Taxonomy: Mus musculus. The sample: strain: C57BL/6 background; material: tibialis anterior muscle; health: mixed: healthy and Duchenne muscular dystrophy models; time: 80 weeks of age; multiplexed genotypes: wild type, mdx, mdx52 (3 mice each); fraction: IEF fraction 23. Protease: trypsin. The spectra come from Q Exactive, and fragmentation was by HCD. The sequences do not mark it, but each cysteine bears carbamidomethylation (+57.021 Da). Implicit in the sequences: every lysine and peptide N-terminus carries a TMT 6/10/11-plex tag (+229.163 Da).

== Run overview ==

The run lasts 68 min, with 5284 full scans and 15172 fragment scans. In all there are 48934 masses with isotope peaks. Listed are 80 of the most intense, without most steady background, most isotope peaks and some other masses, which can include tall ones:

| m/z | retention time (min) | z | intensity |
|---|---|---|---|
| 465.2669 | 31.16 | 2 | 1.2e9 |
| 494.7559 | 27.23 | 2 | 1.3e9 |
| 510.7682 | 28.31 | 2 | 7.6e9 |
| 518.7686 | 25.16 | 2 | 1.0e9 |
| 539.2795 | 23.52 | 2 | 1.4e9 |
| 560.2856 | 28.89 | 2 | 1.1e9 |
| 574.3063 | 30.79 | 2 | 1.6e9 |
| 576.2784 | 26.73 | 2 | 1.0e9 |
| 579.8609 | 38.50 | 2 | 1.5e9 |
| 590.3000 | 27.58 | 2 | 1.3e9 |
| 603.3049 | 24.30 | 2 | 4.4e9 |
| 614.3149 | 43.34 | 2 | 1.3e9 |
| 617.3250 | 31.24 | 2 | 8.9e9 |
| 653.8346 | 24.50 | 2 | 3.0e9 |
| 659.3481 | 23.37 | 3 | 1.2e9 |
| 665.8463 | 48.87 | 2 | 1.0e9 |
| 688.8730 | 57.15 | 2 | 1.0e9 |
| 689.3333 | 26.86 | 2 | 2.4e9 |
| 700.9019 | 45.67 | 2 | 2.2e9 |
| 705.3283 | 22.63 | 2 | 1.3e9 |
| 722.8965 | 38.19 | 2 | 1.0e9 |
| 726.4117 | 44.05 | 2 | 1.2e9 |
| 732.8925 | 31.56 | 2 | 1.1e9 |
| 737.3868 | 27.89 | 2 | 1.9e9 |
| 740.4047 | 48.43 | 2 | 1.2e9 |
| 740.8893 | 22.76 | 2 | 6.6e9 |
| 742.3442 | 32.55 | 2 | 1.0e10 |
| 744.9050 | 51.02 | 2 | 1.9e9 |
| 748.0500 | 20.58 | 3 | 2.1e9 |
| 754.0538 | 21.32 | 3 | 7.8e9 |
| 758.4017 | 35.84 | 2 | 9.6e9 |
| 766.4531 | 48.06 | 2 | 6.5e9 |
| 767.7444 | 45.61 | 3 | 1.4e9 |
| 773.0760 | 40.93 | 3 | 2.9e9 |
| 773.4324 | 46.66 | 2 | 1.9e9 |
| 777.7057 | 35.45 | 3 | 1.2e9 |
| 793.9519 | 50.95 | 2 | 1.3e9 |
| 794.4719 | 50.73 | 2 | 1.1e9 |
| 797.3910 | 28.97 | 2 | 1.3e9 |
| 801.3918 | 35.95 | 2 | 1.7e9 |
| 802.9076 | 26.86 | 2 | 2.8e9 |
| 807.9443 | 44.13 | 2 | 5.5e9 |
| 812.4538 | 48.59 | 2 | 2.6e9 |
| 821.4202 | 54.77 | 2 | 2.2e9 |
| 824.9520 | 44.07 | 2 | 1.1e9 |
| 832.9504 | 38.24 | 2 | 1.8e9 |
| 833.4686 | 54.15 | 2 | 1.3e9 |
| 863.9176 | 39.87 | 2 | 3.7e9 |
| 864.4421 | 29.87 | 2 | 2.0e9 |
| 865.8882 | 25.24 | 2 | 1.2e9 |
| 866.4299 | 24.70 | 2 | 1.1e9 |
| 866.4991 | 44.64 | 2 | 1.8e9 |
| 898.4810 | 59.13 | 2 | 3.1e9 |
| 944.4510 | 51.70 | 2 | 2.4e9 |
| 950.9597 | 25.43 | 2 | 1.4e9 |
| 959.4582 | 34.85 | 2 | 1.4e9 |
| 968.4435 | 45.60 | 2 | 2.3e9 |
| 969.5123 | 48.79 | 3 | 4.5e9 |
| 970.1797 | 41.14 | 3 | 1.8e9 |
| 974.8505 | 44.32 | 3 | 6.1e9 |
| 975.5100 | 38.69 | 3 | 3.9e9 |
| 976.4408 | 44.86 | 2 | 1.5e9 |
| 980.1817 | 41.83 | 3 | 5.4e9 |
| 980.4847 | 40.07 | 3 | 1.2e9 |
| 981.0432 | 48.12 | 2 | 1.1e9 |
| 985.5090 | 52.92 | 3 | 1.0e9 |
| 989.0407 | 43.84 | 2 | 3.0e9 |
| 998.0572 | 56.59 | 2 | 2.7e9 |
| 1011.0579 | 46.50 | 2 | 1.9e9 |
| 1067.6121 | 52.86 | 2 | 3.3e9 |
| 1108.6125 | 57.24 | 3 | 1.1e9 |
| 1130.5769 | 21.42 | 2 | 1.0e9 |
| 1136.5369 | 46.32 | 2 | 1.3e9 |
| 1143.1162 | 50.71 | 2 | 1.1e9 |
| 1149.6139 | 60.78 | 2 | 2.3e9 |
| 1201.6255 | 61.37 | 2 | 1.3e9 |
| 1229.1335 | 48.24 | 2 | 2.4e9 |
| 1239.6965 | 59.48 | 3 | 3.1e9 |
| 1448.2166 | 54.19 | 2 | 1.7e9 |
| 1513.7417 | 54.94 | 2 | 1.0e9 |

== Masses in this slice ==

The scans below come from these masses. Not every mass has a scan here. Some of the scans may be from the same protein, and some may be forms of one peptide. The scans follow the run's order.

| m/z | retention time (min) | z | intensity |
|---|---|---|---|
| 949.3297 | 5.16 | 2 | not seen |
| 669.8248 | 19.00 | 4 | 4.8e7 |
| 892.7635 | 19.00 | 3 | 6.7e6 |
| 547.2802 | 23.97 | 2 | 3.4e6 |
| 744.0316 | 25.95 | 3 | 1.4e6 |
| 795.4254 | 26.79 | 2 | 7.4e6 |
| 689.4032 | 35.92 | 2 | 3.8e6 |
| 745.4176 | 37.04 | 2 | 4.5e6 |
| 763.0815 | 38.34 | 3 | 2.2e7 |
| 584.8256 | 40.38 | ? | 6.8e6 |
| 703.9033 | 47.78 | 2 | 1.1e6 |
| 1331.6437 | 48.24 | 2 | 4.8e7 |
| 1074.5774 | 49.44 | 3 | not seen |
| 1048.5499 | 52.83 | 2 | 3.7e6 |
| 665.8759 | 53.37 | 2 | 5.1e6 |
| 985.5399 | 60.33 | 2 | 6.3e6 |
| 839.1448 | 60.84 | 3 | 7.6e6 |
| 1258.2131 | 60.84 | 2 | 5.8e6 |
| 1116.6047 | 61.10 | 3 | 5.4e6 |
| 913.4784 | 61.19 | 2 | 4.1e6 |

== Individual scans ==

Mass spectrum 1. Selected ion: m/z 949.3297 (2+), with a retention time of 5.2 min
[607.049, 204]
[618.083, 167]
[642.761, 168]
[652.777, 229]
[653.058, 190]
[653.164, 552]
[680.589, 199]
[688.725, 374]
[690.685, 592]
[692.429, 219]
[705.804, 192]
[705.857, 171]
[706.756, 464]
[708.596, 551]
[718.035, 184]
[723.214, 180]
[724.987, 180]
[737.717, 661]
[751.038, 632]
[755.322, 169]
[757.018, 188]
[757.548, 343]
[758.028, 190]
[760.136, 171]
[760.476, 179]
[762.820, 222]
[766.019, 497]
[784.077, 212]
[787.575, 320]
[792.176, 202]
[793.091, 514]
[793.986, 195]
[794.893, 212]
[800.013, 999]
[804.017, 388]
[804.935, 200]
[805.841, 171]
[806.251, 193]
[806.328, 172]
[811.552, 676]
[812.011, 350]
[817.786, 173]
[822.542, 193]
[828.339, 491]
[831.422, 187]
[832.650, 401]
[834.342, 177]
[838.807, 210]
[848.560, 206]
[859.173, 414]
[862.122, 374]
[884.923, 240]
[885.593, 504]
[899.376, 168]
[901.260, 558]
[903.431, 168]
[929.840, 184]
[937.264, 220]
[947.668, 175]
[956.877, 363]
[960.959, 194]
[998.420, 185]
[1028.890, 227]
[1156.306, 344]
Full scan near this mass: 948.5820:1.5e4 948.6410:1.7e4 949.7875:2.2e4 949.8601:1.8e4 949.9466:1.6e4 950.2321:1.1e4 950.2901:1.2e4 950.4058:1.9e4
Marked peaks: none made
Proposed peptide: none found

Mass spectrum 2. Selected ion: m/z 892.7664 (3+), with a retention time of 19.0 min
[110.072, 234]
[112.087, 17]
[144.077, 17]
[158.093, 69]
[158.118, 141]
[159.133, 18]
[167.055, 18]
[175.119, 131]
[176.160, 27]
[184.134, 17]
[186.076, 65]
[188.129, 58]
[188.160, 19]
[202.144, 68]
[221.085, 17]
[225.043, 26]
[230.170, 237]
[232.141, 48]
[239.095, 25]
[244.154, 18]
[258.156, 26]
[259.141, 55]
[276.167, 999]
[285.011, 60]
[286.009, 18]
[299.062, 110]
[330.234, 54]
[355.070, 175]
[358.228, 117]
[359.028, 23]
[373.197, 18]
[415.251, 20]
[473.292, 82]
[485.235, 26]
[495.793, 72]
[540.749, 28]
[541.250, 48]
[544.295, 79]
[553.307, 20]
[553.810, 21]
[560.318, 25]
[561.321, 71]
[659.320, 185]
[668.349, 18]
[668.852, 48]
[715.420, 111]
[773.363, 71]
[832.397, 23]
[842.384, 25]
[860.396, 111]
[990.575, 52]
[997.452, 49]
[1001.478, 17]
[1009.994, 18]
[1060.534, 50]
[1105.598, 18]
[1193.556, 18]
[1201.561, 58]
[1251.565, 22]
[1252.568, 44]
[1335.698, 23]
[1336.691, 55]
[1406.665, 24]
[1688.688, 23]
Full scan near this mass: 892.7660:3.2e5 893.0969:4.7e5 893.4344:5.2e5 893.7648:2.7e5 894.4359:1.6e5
Marked peaks:
y2	276.167
tag ion	230.170
imm. H	110.072
b4	659.320
y1	175.119
b1	358.228
int. DLEK	715.420
b6	860.396
int. KD	473.292
b3	544.295
y6^2+	495.793
b5	773.363
y1-NH3	158.093
y2-NH3	259.141
a1	330.234
y6	990.575
b7	997.452
b8-H2O^2+	540.749
y2-H2O	258.156
b6-H2O	842.384
a6	832.397
y9	1335.698
y7^2+ isotope	553.810
y7^2+	553.307
b2	415.251
y9^2+	668.349
y7	1105.598
imm. R-NH3	112.087
Proposed peptide: QGEDNSHTQDTEDLEKDTR (99%)
Protein: Protein LYRIC (Mtdh, Q80WJ7)

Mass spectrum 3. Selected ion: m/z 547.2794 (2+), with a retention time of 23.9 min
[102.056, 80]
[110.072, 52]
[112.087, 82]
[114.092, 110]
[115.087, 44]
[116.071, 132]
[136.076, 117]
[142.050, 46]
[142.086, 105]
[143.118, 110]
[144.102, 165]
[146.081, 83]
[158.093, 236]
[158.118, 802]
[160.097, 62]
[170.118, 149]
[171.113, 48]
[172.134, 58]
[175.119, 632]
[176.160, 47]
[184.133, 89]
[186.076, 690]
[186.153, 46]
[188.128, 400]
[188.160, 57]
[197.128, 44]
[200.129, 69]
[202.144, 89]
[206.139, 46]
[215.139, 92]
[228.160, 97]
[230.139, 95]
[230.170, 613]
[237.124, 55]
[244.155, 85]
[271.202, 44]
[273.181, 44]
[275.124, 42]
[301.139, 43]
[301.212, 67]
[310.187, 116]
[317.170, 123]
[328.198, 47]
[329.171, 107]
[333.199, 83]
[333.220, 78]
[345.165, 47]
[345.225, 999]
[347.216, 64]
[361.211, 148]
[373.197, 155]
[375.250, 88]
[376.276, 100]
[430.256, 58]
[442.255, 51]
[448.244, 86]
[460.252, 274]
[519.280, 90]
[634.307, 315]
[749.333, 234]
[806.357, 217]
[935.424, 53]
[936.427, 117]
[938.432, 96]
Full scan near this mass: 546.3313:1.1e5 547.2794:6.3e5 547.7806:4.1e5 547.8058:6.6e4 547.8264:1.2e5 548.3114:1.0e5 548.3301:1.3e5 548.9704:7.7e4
Marked peaks:
y3	345.225
y1	175.119
tag ion	230.170
b4	634.307
y4	460.252
y1-NH3	158.093
b5	749.333
b6	806.357
b1	361.211
b3	519.280
b2	448.244
imm. R-NH3	112.087
a1	333.220
y3-NH3	328.198
Proposed peptide: MSADDGIR (99%)
Protein: Beta-2-syntrophin (Sntb2, Q61235)

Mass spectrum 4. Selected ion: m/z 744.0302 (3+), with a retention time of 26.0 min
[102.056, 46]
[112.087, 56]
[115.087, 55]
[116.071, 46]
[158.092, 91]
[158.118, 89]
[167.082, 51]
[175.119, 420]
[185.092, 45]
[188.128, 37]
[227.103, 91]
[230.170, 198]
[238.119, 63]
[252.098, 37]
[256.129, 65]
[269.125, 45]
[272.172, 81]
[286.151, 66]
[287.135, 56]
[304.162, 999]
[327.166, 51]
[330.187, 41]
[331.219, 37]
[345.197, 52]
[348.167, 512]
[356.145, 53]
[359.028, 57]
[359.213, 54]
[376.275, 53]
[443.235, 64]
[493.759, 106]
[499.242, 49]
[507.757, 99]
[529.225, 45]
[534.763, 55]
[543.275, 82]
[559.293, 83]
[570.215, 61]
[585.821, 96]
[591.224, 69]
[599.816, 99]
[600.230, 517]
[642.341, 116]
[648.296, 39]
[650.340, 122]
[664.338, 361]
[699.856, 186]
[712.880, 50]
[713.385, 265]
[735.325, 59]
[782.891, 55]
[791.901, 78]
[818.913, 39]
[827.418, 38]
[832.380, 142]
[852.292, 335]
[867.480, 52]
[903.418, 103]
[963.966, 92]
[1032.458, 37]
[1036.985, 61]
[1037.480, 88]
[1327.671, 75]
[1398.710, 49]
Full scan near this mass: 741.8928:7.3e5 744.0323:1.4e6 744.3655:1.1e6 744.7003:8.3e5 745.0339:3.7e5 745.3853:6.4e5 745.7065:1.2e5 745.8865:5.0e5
Marked peaks:
y2	304.162
y1	175.119
b10^2+	664.338
tag ion	230.170
b11^2+	699.856
y8	832.380
b4-NH3	642.341
y9	903.418
b7^2+	507.757
b9^2+	599.816
b17^2+	963.966
y1-NH3	158.092
int. PE	227.103
b8^2+	543.275
b13^2+	791.901
b10	1327.671
y2-H2O	286.151
int. APS	256.129
b6^2+	443.235
int. APS-H2O	238.119
y7	735.325
y2-NH3	287.135
imm. R-NH3	112.087
b13-H2O^2+	782.891
b8-NH3^2+	534.763
b1	359.213
int. PEE	356.145
int. APSA	327.166
int. PS-H2O	167.082
b7-NH3^2+	499.242
b11	1398.710
imm. E	102.056
int. PS	185.092
int. PSAASD	529.225
b4^2+	330.187
b14-NH3^2+	818.913
y6	648.296
b14^2+	827.418
a1	331.219
y10	1032.458
Proposed peptide: EGSRPEEALEAPSAASDER (99%)
Protein: PAXIP1-associated glutamate-rich protein 1A (Pagr1a, Q99L02)

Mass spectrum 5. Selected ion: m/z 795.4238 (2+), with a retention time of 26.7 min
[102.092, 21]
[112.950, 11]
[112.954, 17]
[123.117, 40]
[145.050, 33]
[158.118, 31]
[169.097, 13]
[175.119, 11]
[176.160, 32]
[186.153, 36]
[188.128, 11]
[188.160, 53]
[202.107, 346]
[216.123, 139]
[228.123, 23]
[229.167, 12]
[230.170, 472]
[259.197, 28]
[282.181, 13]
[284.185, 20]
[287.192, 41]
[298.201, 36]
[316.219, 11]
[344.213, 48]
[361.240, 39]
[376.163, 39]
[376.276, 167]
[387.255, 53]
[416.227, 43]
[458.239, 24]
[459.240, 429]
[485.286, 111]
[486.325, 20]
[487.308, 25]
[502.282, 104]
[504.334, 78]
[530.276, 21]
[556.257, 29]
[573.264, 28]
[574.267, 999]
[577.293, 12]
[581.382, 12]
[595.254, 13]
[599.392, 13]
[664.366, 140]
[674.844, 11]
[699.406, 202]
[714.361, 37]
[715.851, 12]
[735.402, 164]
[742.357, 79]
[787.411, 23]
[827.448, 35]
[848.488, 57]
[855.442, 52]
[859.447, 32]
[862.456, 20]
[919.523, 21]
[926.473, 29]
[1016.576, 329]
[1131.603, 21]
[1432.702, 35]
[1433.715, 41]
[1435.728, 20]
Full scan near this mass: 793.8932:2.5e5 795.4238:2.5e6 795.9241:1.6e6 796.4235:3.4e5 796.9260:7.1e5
Marked peaks:
b4	574.267
tag ion	230.170
b3	459.240
y7	1016.576
y1	376.276
y4	735.402
y3	664.366
b6	742.357
y2	504.334
y5	848.488
b7	855.442
b2	344.213
b1	287.192
a6	714.361
a7	827.448
b8	926.473
b4-H2O	556.257
a1	259.197
y2-NH3	487.308
y6	919.523
y8	1131.603
y2-H2O	486.325
int. PAI	282.181
int. PA	169.097
a2	316.219
Proposed peptide: GGDDPAIACQK (99%)
Protein: N(4)-(beta-N-acetylglucosaminyl)-L-asparaginase (Aga, Q64191)

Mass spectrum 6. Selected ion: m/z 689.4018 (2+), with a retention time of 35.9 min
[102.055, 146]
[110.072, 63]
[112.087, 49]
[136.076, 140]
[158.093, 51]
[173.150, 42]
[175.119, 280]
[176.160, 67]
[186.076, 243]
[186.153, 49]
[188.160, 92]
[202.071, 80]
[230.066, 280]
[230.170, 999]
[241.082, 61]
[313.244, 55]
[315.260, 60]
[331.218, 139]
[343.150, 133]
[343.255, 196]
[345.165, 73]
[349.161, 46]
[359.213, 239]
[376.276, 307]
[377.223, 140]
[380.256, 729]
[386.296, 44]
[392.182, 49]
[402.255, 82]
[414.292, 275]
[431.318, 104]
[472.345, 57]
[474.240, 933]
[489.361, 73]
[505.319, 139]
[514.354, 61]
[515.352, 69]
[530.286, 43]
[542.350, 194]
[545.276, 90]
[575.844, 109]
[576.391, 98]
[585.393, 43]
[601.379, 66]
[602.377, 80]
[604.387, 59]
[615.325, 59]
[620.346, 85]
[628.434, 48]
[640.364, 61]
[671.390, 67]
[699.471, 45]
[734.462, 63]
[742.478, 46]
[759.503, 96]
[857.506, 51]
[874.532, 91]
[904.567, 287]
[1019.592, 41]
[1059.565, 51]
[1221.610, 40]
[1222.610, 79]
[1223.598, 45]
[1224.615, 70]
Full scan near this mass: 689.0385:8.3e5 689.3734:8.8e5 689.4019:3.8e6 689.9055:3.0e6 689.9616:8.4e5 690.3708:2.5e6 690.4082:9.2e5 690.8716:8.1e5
Marked peaks:
tag ion	230.170
b2	474.240
y1	376.276
y7	904.567
b1	359.213
imm. E	102.055
a1	331.218
y3	576.391
b3	545.276
y2	489.361
y5	734.462
y8	1019.592
Proposed peptide: EDAVSASLK (99%)
Protein: Lumican (Lum, P51885)

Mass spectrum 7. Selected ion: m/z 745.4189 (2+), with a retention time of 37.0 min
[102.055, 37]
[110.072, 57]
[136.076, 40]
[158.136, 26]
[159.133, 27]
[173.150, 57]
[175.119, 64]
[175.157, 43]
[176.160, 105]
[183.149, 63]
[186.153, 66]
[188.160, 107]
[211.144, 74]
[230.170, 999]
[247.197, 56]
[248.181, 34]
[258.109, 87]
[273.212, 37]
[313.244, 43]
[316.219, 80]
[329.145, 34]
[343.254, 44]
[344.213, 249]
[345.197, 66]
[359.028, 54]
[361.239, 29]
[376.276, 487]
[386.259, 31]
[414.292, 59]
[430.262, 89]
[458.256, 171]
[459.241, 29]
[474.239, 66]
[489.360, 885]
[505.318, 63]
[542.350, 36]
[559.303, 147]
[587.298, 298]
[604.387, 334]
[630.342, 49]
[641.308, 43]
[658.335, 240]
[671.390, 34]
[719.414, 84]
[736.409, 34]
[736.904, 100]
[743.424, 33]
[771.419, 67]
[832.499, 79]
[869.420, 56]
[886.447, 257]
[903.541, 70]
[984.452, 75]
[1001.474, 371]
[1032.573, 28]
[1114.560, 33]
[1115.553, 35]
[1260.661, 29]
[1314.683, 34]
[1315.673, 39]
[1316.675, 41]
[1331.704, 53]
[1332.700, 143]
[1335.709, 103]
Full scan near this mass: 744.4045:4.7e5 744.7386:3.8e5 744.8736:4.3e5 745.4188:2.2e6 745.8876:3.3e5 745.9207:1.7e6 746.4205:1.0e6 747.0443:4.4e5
Marked peaks:
tag ion	230.170
y2	489.360
y1	376.276
b7	1001.474
y3	604.387
b3	587.298
b6	886.447
b1	344.213
b4	658.335
b2	458.256
a3	559.303
p-NH3^2+	736.904
a2	430.262
y4	719.414
a1	316.219
y5	832.499
b7-NH3	984.452
y6	903.541
b5	771.419
b6-NH3	869.420
a4	630.342
b4-NH3	641.308
imm. E	102.055
p-H2O^2+	736.409
a5	743.424
b8	1114.560
y7	1032.573
Proposed peptide: NNEALDDLK (99%)
Protein: Endoplasmic reticulum junction formation protein lunapark (Lnpk, Q7TQ95)

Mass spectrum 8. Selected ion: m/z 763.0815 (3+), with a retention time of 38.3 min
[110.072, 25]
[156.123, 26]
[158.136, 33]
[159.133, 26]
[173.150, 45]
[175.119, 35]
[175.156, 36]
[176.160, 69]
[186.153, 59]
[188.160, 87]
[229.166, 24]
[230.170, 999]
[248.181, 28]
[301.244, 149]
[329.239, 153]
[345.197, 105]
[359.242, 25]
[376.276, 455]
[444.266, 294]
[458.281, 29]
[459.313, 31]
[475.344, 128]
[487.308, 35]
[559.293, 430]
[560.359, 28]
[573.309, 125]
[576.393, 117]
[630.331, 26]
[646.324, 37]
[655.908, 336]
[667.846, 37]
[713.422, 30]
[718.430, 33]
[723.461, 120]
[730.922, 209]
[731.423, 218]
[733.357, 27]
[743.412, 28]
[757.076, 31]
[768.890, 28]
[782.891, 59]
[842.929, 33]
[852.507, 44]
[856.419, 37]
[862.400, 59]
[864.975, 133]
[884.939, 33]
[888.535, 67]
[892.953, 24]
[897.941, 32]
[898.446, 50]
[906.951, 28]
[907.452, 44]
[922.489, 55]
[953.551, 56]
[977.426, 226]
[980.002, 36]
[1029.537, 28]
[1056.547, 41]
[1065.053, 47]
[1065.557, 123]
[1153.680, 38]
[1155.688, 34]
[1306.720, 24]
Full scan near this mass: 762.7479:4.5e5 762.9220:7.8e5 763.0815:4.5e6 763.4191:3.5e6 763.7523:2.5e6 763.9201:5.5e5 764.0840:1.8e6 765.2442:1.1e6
Marked peaks:
tag ion	230.170
y1	376.276
b3	559.293
y7^2+	655.908
b2	444.266
b7	977.426
b1	329.239
a1	301.244
y11^2+	864.975
y2	475.344
y4	723.461
y3	576.393
b6	862.400
b10^2+	782.891
y6	953.551
y12^2+	922.489
b12-H2O^2+ isotope	898.446
b12^2+ isotope	907.452
y5	852.507
b4	646.324
b11^2+	856.419
b8^2+	667.846
y13^2+	980.002
b12-H2O^2+	897.941
int. KT	459.313
p-H2O^3+	757.076
y8^2+	713.422
b12^2+	906.951
b5	733.357
Proposed peptide: VDDSSEDKTEFTVK (99%)
Protein: Alanine--tRNA ligase, cytoplasmic (Aars1, Q8BGQ7)

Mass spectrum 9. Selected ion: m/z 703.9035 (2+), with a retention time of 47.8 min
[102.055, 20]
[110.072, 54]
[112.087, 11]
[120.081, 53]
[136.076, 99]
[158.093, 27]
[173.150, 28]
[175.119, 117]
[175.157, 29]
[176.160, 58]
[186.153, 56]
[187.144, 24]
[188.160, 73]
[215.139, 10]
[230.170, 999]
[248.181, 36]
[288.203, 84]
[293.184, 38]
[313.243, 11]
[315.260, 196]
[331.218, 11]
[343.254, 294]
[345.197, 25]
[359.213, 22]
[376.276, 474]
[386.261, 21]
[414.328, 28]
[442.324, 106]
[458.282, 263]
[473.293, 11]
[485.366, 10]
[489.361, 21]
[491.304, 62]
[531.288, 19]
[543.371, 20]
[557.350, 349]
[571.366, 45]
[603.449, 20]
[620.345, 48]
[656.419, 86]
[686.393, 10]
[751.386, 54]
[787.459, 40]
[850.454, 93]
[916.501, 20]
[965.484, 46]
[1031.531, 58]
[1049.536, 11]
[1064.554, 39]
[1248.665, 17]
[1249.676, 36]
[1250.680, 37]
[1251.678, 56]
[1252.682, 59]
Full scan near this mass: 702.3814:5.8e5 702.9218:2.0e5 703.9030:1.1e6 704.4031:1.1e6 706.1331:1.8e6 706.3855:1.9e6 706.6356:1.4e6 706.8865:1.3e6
Marked peaks:
tag ion	230.170
y1	376.276
b3	557.350
b1	343.254
a1	315.260
b2	442.324
y5	850.454
b4	656.419
y2	491.304
b7	1031.531
y4	751.386
y3	620.345
y6	965.484
b5	787.459
y7	1064.554
a2	414.328
imm. E	102.055
b6	916.501
y2-H2O	473.293
Proposed peptide: LVDVMEDK (99%)
Protein: L-lactate dehydrogenase A chain (Ldha, P06151)

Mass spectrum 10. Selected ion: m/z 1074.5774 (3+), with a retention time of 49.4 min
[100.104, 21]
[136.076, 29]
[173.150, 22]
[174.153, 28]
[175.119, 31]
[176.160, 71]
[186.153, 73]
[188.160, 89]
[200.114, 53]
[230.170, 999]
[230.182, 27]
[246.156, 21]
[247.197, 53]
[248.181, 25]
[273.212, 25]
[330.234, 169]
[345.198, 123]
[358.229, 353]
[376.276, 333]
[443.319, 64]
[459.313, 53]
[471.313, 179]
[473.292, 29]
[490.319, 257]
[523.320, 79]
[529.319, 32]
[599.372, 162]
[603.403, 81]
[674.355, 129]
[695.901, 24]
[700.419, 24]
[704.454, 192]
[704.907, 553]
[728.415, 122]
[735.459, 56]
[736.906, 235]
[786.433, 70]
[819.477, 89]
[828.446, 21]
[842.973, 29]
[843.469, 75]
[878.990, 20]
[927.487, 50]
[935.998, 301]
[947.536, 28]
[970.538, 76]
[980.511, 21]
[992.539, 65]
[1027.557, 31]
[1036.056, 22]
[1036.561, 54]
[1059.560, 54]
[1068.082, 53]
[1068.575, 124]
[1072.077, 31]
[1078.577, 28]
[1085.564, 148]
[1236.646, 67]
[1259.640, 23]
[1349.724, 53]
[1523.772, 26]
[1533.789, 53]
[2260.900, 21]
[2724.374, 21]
Marked peaks:
tag ion	230.170
b1	358.229
y1	376.276
b12^2+	935.998
y2	490.319
y4	704.454
b2	471.313
a1	330.234
b3	599.372
b7	1085.564
y15^2+ isotope	1068.575
b4	728.415
y5	819.477
y3	603.403
b6	970.538
b10^2+ isotope	843.469
y9	1236.646
b13^2+	992.539
a2	443.319
b14^2+ isotope	1036.561
y15-NH3^2+	1059.560
y15^2+	1068.082
y10	1349.724
b12-NH3^2+	927.487
b10^2+	842.973
y2-NH3	473.292
y7	1078.577
y6	947.536
a4	700.419
b14^2+	1036.056
Proposed peptide: QLQELEDKQNADISAMQDTINK with an M+2 precursor (99%)
Protein: Neurofilament light polypeptide (Nefl, P08551)

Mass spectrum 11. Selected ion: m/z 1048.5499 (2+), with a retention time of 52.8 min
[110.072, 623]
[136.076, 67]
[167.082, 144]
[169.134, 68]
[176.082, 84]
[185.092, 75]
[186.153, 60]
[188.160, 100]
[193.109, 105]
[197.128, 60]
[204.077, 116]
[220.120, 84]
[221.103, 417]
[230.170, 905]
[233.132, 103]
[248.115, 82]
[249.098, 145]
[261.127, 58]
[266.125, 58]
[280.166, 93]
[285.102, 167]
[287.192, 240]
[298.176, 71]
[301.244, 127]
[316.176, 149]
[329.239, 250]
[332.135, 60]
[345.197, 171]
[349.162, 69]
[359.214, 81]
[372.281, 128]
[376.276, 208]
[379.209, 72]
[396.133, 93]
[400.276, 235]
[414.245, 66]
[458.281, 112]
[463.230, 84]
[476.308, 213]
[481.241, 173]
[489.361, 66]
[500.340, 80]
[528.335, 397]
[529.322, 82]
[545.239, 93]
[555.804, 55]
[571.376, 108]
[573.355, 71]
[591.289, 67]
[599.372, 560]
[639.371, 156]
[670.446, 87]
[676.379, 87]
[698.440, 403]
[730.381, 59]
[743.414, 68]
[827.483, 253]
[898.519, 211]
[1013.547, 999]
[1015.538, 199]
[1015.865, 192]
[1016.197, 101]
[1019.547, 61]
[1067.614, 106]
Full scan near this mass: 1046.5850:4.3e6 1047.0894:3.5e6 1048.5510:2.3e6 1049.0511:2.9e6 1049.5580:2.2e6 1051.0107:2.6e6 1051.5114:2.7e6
Marked peaks:
b8	1013.547
tag ion	230.170
imm. H	110.072
b4	599.372
b5	698.440
b3	528.335
b6	827.483
b1	287.192
b2	400.276
b7	898.519
y4-CH4SO	481.241
a2	372.281
a4	571.376
int. PSL-H2O	280.166
y4	545.239
int. PSLLQH	676.379
a5	670.446
a3	500.340
int. LQH	379.209
int. PSL	298.176
y9-CH4SO	1019.547
Proposed peptide: GLQAVEADPSLLQHM[Oxidation]LE (99%)
Protein: Death domain-containing protein CRADD (Cradd, O88843)

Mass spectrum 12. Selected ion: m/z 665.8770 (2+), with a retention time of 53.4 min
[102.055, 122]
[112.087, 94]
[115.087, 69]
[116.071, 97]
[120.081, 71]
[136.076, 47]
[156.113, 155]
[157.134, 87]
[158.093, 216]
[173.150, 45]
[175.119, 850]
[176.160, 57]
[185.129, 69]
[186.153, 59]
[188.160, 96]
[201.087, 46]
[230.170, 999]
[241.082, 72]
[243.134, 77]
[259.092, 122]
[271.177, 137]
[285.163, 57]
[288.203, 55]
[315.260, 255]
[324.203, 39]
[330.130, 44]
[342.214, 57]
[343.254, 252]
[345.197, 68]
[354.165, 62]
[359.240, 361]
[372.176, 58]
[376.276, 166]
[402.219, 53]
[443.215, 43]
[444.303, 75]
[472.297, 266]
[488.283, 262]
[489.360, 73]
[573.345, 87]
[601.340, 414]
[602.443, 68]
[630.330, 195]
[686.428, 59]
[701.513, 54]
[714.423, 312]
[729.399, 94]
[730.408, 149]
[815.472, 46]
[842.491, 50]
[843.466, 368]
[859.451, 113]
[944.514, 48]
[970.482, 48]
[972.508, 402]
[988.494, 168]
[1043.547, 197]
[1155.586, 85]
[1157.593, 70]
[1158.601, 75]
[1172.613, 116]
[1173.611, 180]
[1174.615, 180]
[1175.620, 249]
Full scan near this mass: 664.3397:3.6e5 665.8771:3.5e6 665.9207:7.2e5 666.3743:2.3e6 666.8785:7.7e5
Marked peaks:
tag ion	230.170
y1	175.119
b3	601.340
b6	972.508
b5	843.466
y3	359.240
b4	714.423
b2	472.297
y4	488.283
a1	315.260
b1	343.254
y1-NH3	158.093
b7	1043.547
y8	988.494
y6	730.408
y2-NH3	271.177
int. EE	259.092
imm. E	102.055
y7	859.451
imm. R-NH3	112.087
int. AL-CO	157.134
a3	573.345
int. EL	243.134
a2	444.303
int. EE-H2O	241.082
int. AL	185.129
int. EEL-H2O	354.165
a4	686.428
int. EEL	372.176
y3-NH3	342.214
y2	288.203
y8-H2O	970.482
a6	944.514
int. EA	201.087
a5	815.472
int. EEA	330.130
int. LEEA	443.215
Proposed peptide: IEELEEALR (99%)
Protein: ELKS/Rab6-interacting/CAST family member 1 (Erc1, Q99MI1)

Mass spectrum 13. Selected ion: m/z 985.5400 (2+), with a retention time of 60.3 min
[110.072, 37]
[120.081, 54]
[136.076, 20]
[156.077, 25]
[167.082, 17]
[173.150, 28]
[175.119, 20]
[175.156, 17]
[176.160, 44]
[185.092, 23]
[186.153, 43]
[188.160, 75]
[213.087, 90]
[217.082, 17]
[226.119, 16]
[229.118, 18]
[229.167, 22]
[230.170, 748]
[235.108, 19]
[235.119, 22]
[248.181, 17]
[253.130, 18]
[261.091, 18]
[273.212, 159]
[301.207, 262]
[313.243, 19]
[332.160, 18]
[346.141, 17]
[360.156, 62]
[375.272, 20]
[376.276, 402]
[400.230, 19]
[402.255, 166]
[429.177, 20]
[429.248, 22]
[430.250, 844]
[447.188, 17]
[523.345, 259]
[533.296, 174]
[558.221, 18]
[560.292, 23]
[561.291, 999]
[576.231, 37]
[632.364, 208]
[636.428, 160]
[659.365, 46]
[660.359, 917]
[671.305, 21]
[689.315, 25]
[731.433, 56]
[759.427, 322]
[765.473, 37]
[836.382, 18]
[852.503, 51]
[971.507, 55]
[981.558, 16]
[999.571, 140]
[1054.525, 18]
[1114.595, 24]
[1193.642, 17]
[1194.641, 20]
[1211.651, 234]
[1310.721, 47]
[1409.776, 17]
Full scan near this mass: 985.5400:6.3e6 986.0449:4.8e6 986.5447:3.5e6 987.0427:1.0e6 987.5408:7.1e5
Marked peaks:
b3	561.291
b4	660.359
b2	430.250
tag ion	230.170
y1	376.276
b5	759.427
b1	301.207
y2	523.345
y8	1211.651
a4	632.364
a3	533.296
a2	402.255
y3	636.428
a1	273.212
y6	999.571
int. PD	213.087
int. EMV	360.156
a5	731.433
b7	971.507
imm. F	120.081
y5	852.503
y9	1310.721
y4	765.473
int. PDFSE	576.231
int. PDFSEL	689.315
y7	1114.595
int. PD-CO	185.092
y8-H2O isotope	1194.641
int. FS	235.108
int. EM	261.091
int. SE	217.082
int. PDFS	447.188
y10	1409.776
y8-H2O	1193.642
y6-H2O	981.558
Proposed peptide: AEMVVPDFSELFK (99%)
Protein: Endoplasmic reticulum transmembrane helix translocase (Atp13a1, Q9EPE9)

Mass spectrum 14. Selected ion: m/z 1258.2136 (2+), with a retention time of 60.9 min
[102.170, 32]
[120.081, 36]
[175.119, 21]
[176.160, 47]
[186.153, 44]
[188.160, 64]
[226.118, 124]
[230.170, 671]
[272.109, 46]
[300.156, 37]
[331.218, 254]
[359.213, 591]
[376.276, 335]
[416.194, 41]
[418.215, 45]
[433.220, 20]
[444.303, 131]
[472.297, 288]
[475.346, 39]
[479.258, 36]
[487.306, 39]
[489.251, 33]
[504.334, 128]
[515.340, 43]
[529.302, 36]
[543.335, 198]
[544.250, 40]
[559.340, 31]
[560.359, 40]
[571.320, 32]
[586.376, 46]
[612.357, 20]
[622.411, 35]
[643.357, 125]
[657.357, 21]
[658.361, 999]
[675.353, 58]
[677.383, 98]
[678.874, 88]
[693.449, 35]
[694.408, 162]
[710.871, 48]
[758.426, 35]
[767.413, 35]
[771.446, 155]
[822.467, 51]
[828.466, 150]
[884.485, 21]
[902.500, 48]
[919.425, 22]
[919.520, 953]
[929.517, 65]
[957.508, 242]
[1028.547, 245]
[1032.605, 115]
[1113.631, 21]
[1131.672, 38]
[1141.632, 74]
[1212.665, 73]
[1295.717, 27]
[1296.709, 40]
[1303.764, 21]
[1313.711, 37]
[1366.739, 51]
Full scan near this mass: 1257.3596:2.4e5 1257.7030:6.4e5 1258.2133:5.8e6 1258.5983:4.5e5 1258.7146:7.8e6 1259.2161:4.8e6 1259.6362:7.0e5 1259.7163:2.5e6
Marked peaks:
b4	658.361
y5	919.520
tag ion	230.170
b1	359.213
y1	376.276
b2	472.297
a1	331.218
b8	1028.547
b7	957.508
b3	543.335
y3	694.408
b5	771.446
b6	828.466
a2	444.303
y2	504.334
int. PQ	226.118
y6	1032.605
y3-NH3	677.383
b9	1141.632
b10	1212.665
a7	929.517
y4	822.467
b12-H2O	1366.739
y5-NH3	902.500
a3	515.340
int. PQW[Trp->Kynurenin]	416.194
int. PQW[Trp->Kynurenin]Q	544.250
y2-NH3	487.306
y7	1131.672
int. IAD	300.156
b11	1313.711
a9	1113.631
y9	1303.764
Proposed peptide: EIADLGEALATAVIPQW[Trp->Kynurenin]QK (90%)
Protein: Alanine--tRNA ligase, cytoplasmic (Aars1, Q8BGQ7)

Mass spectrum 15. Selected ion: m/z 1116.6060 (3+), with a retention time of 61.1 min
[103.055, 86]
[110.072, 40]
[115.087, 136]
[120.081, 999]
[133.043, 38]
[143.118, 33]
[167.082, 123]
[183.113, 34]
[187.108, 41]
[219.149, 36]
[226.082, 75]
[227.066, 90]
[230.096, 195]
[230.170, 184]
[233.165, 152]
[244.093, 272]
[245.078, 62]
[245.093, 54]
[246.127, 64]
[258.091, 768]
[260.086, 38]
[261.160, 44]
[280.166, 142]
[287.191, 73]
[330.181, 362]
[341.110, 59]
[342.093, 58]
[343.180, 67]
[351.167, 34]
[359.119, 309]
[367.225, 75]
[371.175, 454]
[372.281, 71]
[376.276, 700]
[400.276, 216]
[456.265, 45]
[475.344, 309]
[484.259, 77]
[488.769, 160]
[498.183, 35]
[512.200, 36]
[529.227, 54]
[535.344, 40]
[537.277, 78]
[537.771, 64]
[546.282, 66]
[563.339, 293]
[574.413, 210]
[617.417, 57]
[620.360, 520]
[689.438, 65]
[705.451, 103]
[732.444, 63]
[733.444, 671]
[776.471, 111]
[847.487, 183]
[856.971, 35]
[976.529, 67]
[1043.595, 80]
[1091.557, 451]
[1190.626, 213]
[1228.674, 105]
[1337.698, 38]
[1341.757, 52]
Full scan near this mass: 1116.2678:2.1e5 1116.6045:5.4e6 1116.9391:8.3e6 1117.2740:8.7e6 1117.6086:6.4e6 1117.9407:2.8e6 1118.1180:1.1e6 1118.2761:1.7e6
Marked peaks:
imm. F	120.081
int. PC	258.091
y1	376.276
b5	733.444
b4	620.360
int. PCI	371.175
b8	1091.557
int. NED	359.119
y2	475.344
b3	563.339
int. NE	244.093
b2	400.276
b9	1190.626
y3	574.413
int. PC-CO	230.096
tag ion	230.170
b6	847.487
int. FL-CO	233.165
y5	776.471
y10	1228.674
a5	705.451
int. ED-H2O	227.066
y8	1043.595
int. PCIL	484.259
int. QN[Ammonia-loss]	226.082
b1	287.191
a2	372.281
b7	976.529
y4	689.438
int. ED	245.078
int. NED-H2O	341.110
y11	1341.757
int. FL	261.160
int. SV	187.108
a3	535.344
imm. C(cam)	133.043
b10	1337.698
Proposed peptide: GLYGINEDVFLSVPCILGQN[Ammonia-loss]GISDVVK (65%); else GLYGINEDVFLSVPCILGQ[Ammonia-loss]NGISDVVK (5%)
Protein: L-lactate dehydrogenase A chain (Ldha, P06151), if the peptide is right

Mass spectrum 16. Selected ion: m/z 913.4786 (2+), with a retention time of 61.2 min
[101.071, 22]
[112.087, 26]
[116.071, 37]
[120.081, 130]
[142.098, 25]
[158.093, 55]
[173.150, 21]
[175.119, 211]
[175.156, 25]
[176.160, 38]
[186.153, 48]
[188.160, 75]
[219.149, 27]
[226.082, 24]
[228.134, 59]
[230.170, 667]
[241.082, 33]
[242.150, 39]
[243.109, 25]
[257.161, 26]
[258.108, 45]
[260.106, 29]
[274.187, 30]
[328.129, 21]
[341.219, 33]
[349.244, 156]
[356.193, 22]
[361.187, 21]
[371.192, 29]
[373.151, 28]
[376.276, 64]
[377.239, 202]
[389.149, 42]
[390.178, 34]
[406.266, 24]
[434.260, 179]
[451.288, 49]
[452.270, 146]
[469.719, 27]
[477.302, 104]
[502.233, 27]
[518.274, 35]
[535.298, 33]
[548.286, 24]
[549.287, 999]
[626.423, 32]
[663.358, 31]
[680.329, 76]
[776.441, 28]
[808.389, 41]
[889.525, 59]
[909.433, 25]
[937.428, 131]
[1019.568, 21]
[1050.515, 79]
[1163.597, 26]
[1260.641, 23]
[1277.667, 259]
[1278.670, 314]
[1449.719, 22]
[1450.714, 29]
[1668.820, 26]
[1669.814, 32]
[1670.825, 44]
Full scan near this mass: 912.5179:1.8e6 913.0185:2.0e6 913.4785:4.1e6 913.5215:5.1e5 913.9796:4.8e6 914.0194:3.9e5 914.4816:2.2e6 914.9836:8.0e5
Marked peaks:
b3	549.287
tag ion	230.170
y10 isotope	1278.670
y10	1277.667
y1	175.119
b1	377.239
b2	434.260
a1	349.244
b6	937.428
imm. F	120.081
b7	1050.515
b4	680.329
y7	889.525
y1-NH3	158.093
int. QE	258.108
int. MQE	389.149
b5	808.389
int. IQ	242.150
y4-NH3	518.274
int. QNF	390.178
y4	535.298
y5	663.358
y2	274.187
int. MQ	260.106
int. QEI	371.192
y12 isotope	1450.714
y6	776.441
int. MQEI	502.233
b8	1163.597
imm. R-NH3	112.087
y2-NH3	257.161
a6	909.433
int. QN	243.109
a2	406.266
y10-NH3	1260.641
int. IQN	356.193
imm. Q	101.071
y12	1449.719
int. NFV	361.187
Proposed peptide: FGDMQEIIQNFVR (99%)
Protein: Protein NDRG2 (Ndrg2, Q9QYG0)

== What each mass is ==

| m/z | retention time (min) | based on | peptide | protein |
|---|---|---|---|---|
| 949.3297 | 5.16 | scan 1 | unknown | - |
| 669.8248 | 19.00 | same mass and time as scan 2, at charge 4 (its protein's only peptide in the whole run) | QGEDNSHTQDTEDLEKDTR | Mtdh (rests on one peptide) |
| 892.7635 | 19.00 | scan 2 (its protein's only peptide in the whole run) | QGEDNSHTQDTEDLEKDTR | Mtdh (rests on one peptide) |
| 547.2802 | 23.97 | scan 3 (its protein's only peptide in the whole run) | MSADDGIR | Sntb2 (rests on one peptide) |
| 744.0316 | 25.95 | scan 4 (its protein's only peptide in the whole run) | EGSRPEEALEAPSAASDER | Pagr1a (rests on one peptide) |
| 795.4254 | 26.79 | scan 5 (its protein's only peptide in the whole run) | GGDDPAIACQK | Aga (rests on one peptide) |
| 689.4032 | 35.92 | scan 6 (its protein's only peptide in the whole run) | EDAVSASLK | Lum (rests on one peptide) |
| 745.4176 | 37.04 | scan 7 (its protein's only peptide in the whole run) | NNEALDDLK | Lnpk (rests on one peptide) |
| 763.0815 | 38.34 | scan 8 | VDDSSEDKTEFTVK | Aars1 |
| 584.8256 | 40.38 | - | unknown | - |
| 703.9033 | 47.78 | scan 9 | LVDVMEDK | Ldha |
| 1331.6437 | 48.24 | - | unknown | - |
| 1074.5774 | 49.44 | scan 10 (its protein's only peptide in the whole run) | QLQELEDKQNADISAMQDTINK with an M+2 precursor | Nefl (rests on one peptide) |
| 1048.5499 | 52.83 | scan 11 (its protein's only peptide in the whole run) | GLQAVEADPSLLQHM[Oxidation]LE | Cradd (rests on one peptide) |
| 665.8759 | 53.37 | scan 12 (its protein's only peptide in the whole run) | IEELEEALR | Erc1 (rests on one peptide) |
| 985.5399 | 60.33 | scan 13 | AEMVVPDFSELFK | Atp13a1 |
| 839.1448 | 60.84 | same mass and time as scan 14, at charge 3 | EIADLGEALATAVIPQW[Trp->Kynurenin]QK | Aars1 |
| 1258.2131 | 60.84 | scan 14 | EIADLGEALATAVIPQW[Trp->Kynurenin]QK | Aars1 |
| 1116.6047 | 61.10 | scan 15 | GLYGINEDVFLSVPCILGQN[Ammonia-loss]GISDVVK (uncertain) | Ldha, if the peptide is right |
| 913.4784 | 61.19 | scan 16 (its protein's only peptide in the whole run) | FGDMQEIIQNFVR | Ndrg2 (rests on one peptide) |

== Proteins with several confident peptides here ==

- Scans 8 and 14: 2 peptides of Alanine--tRNA ligase, cytoplasmic (Aars1, Q8BGQ7). These scans cover residues 551-564 and 794-812 of its 968 residues.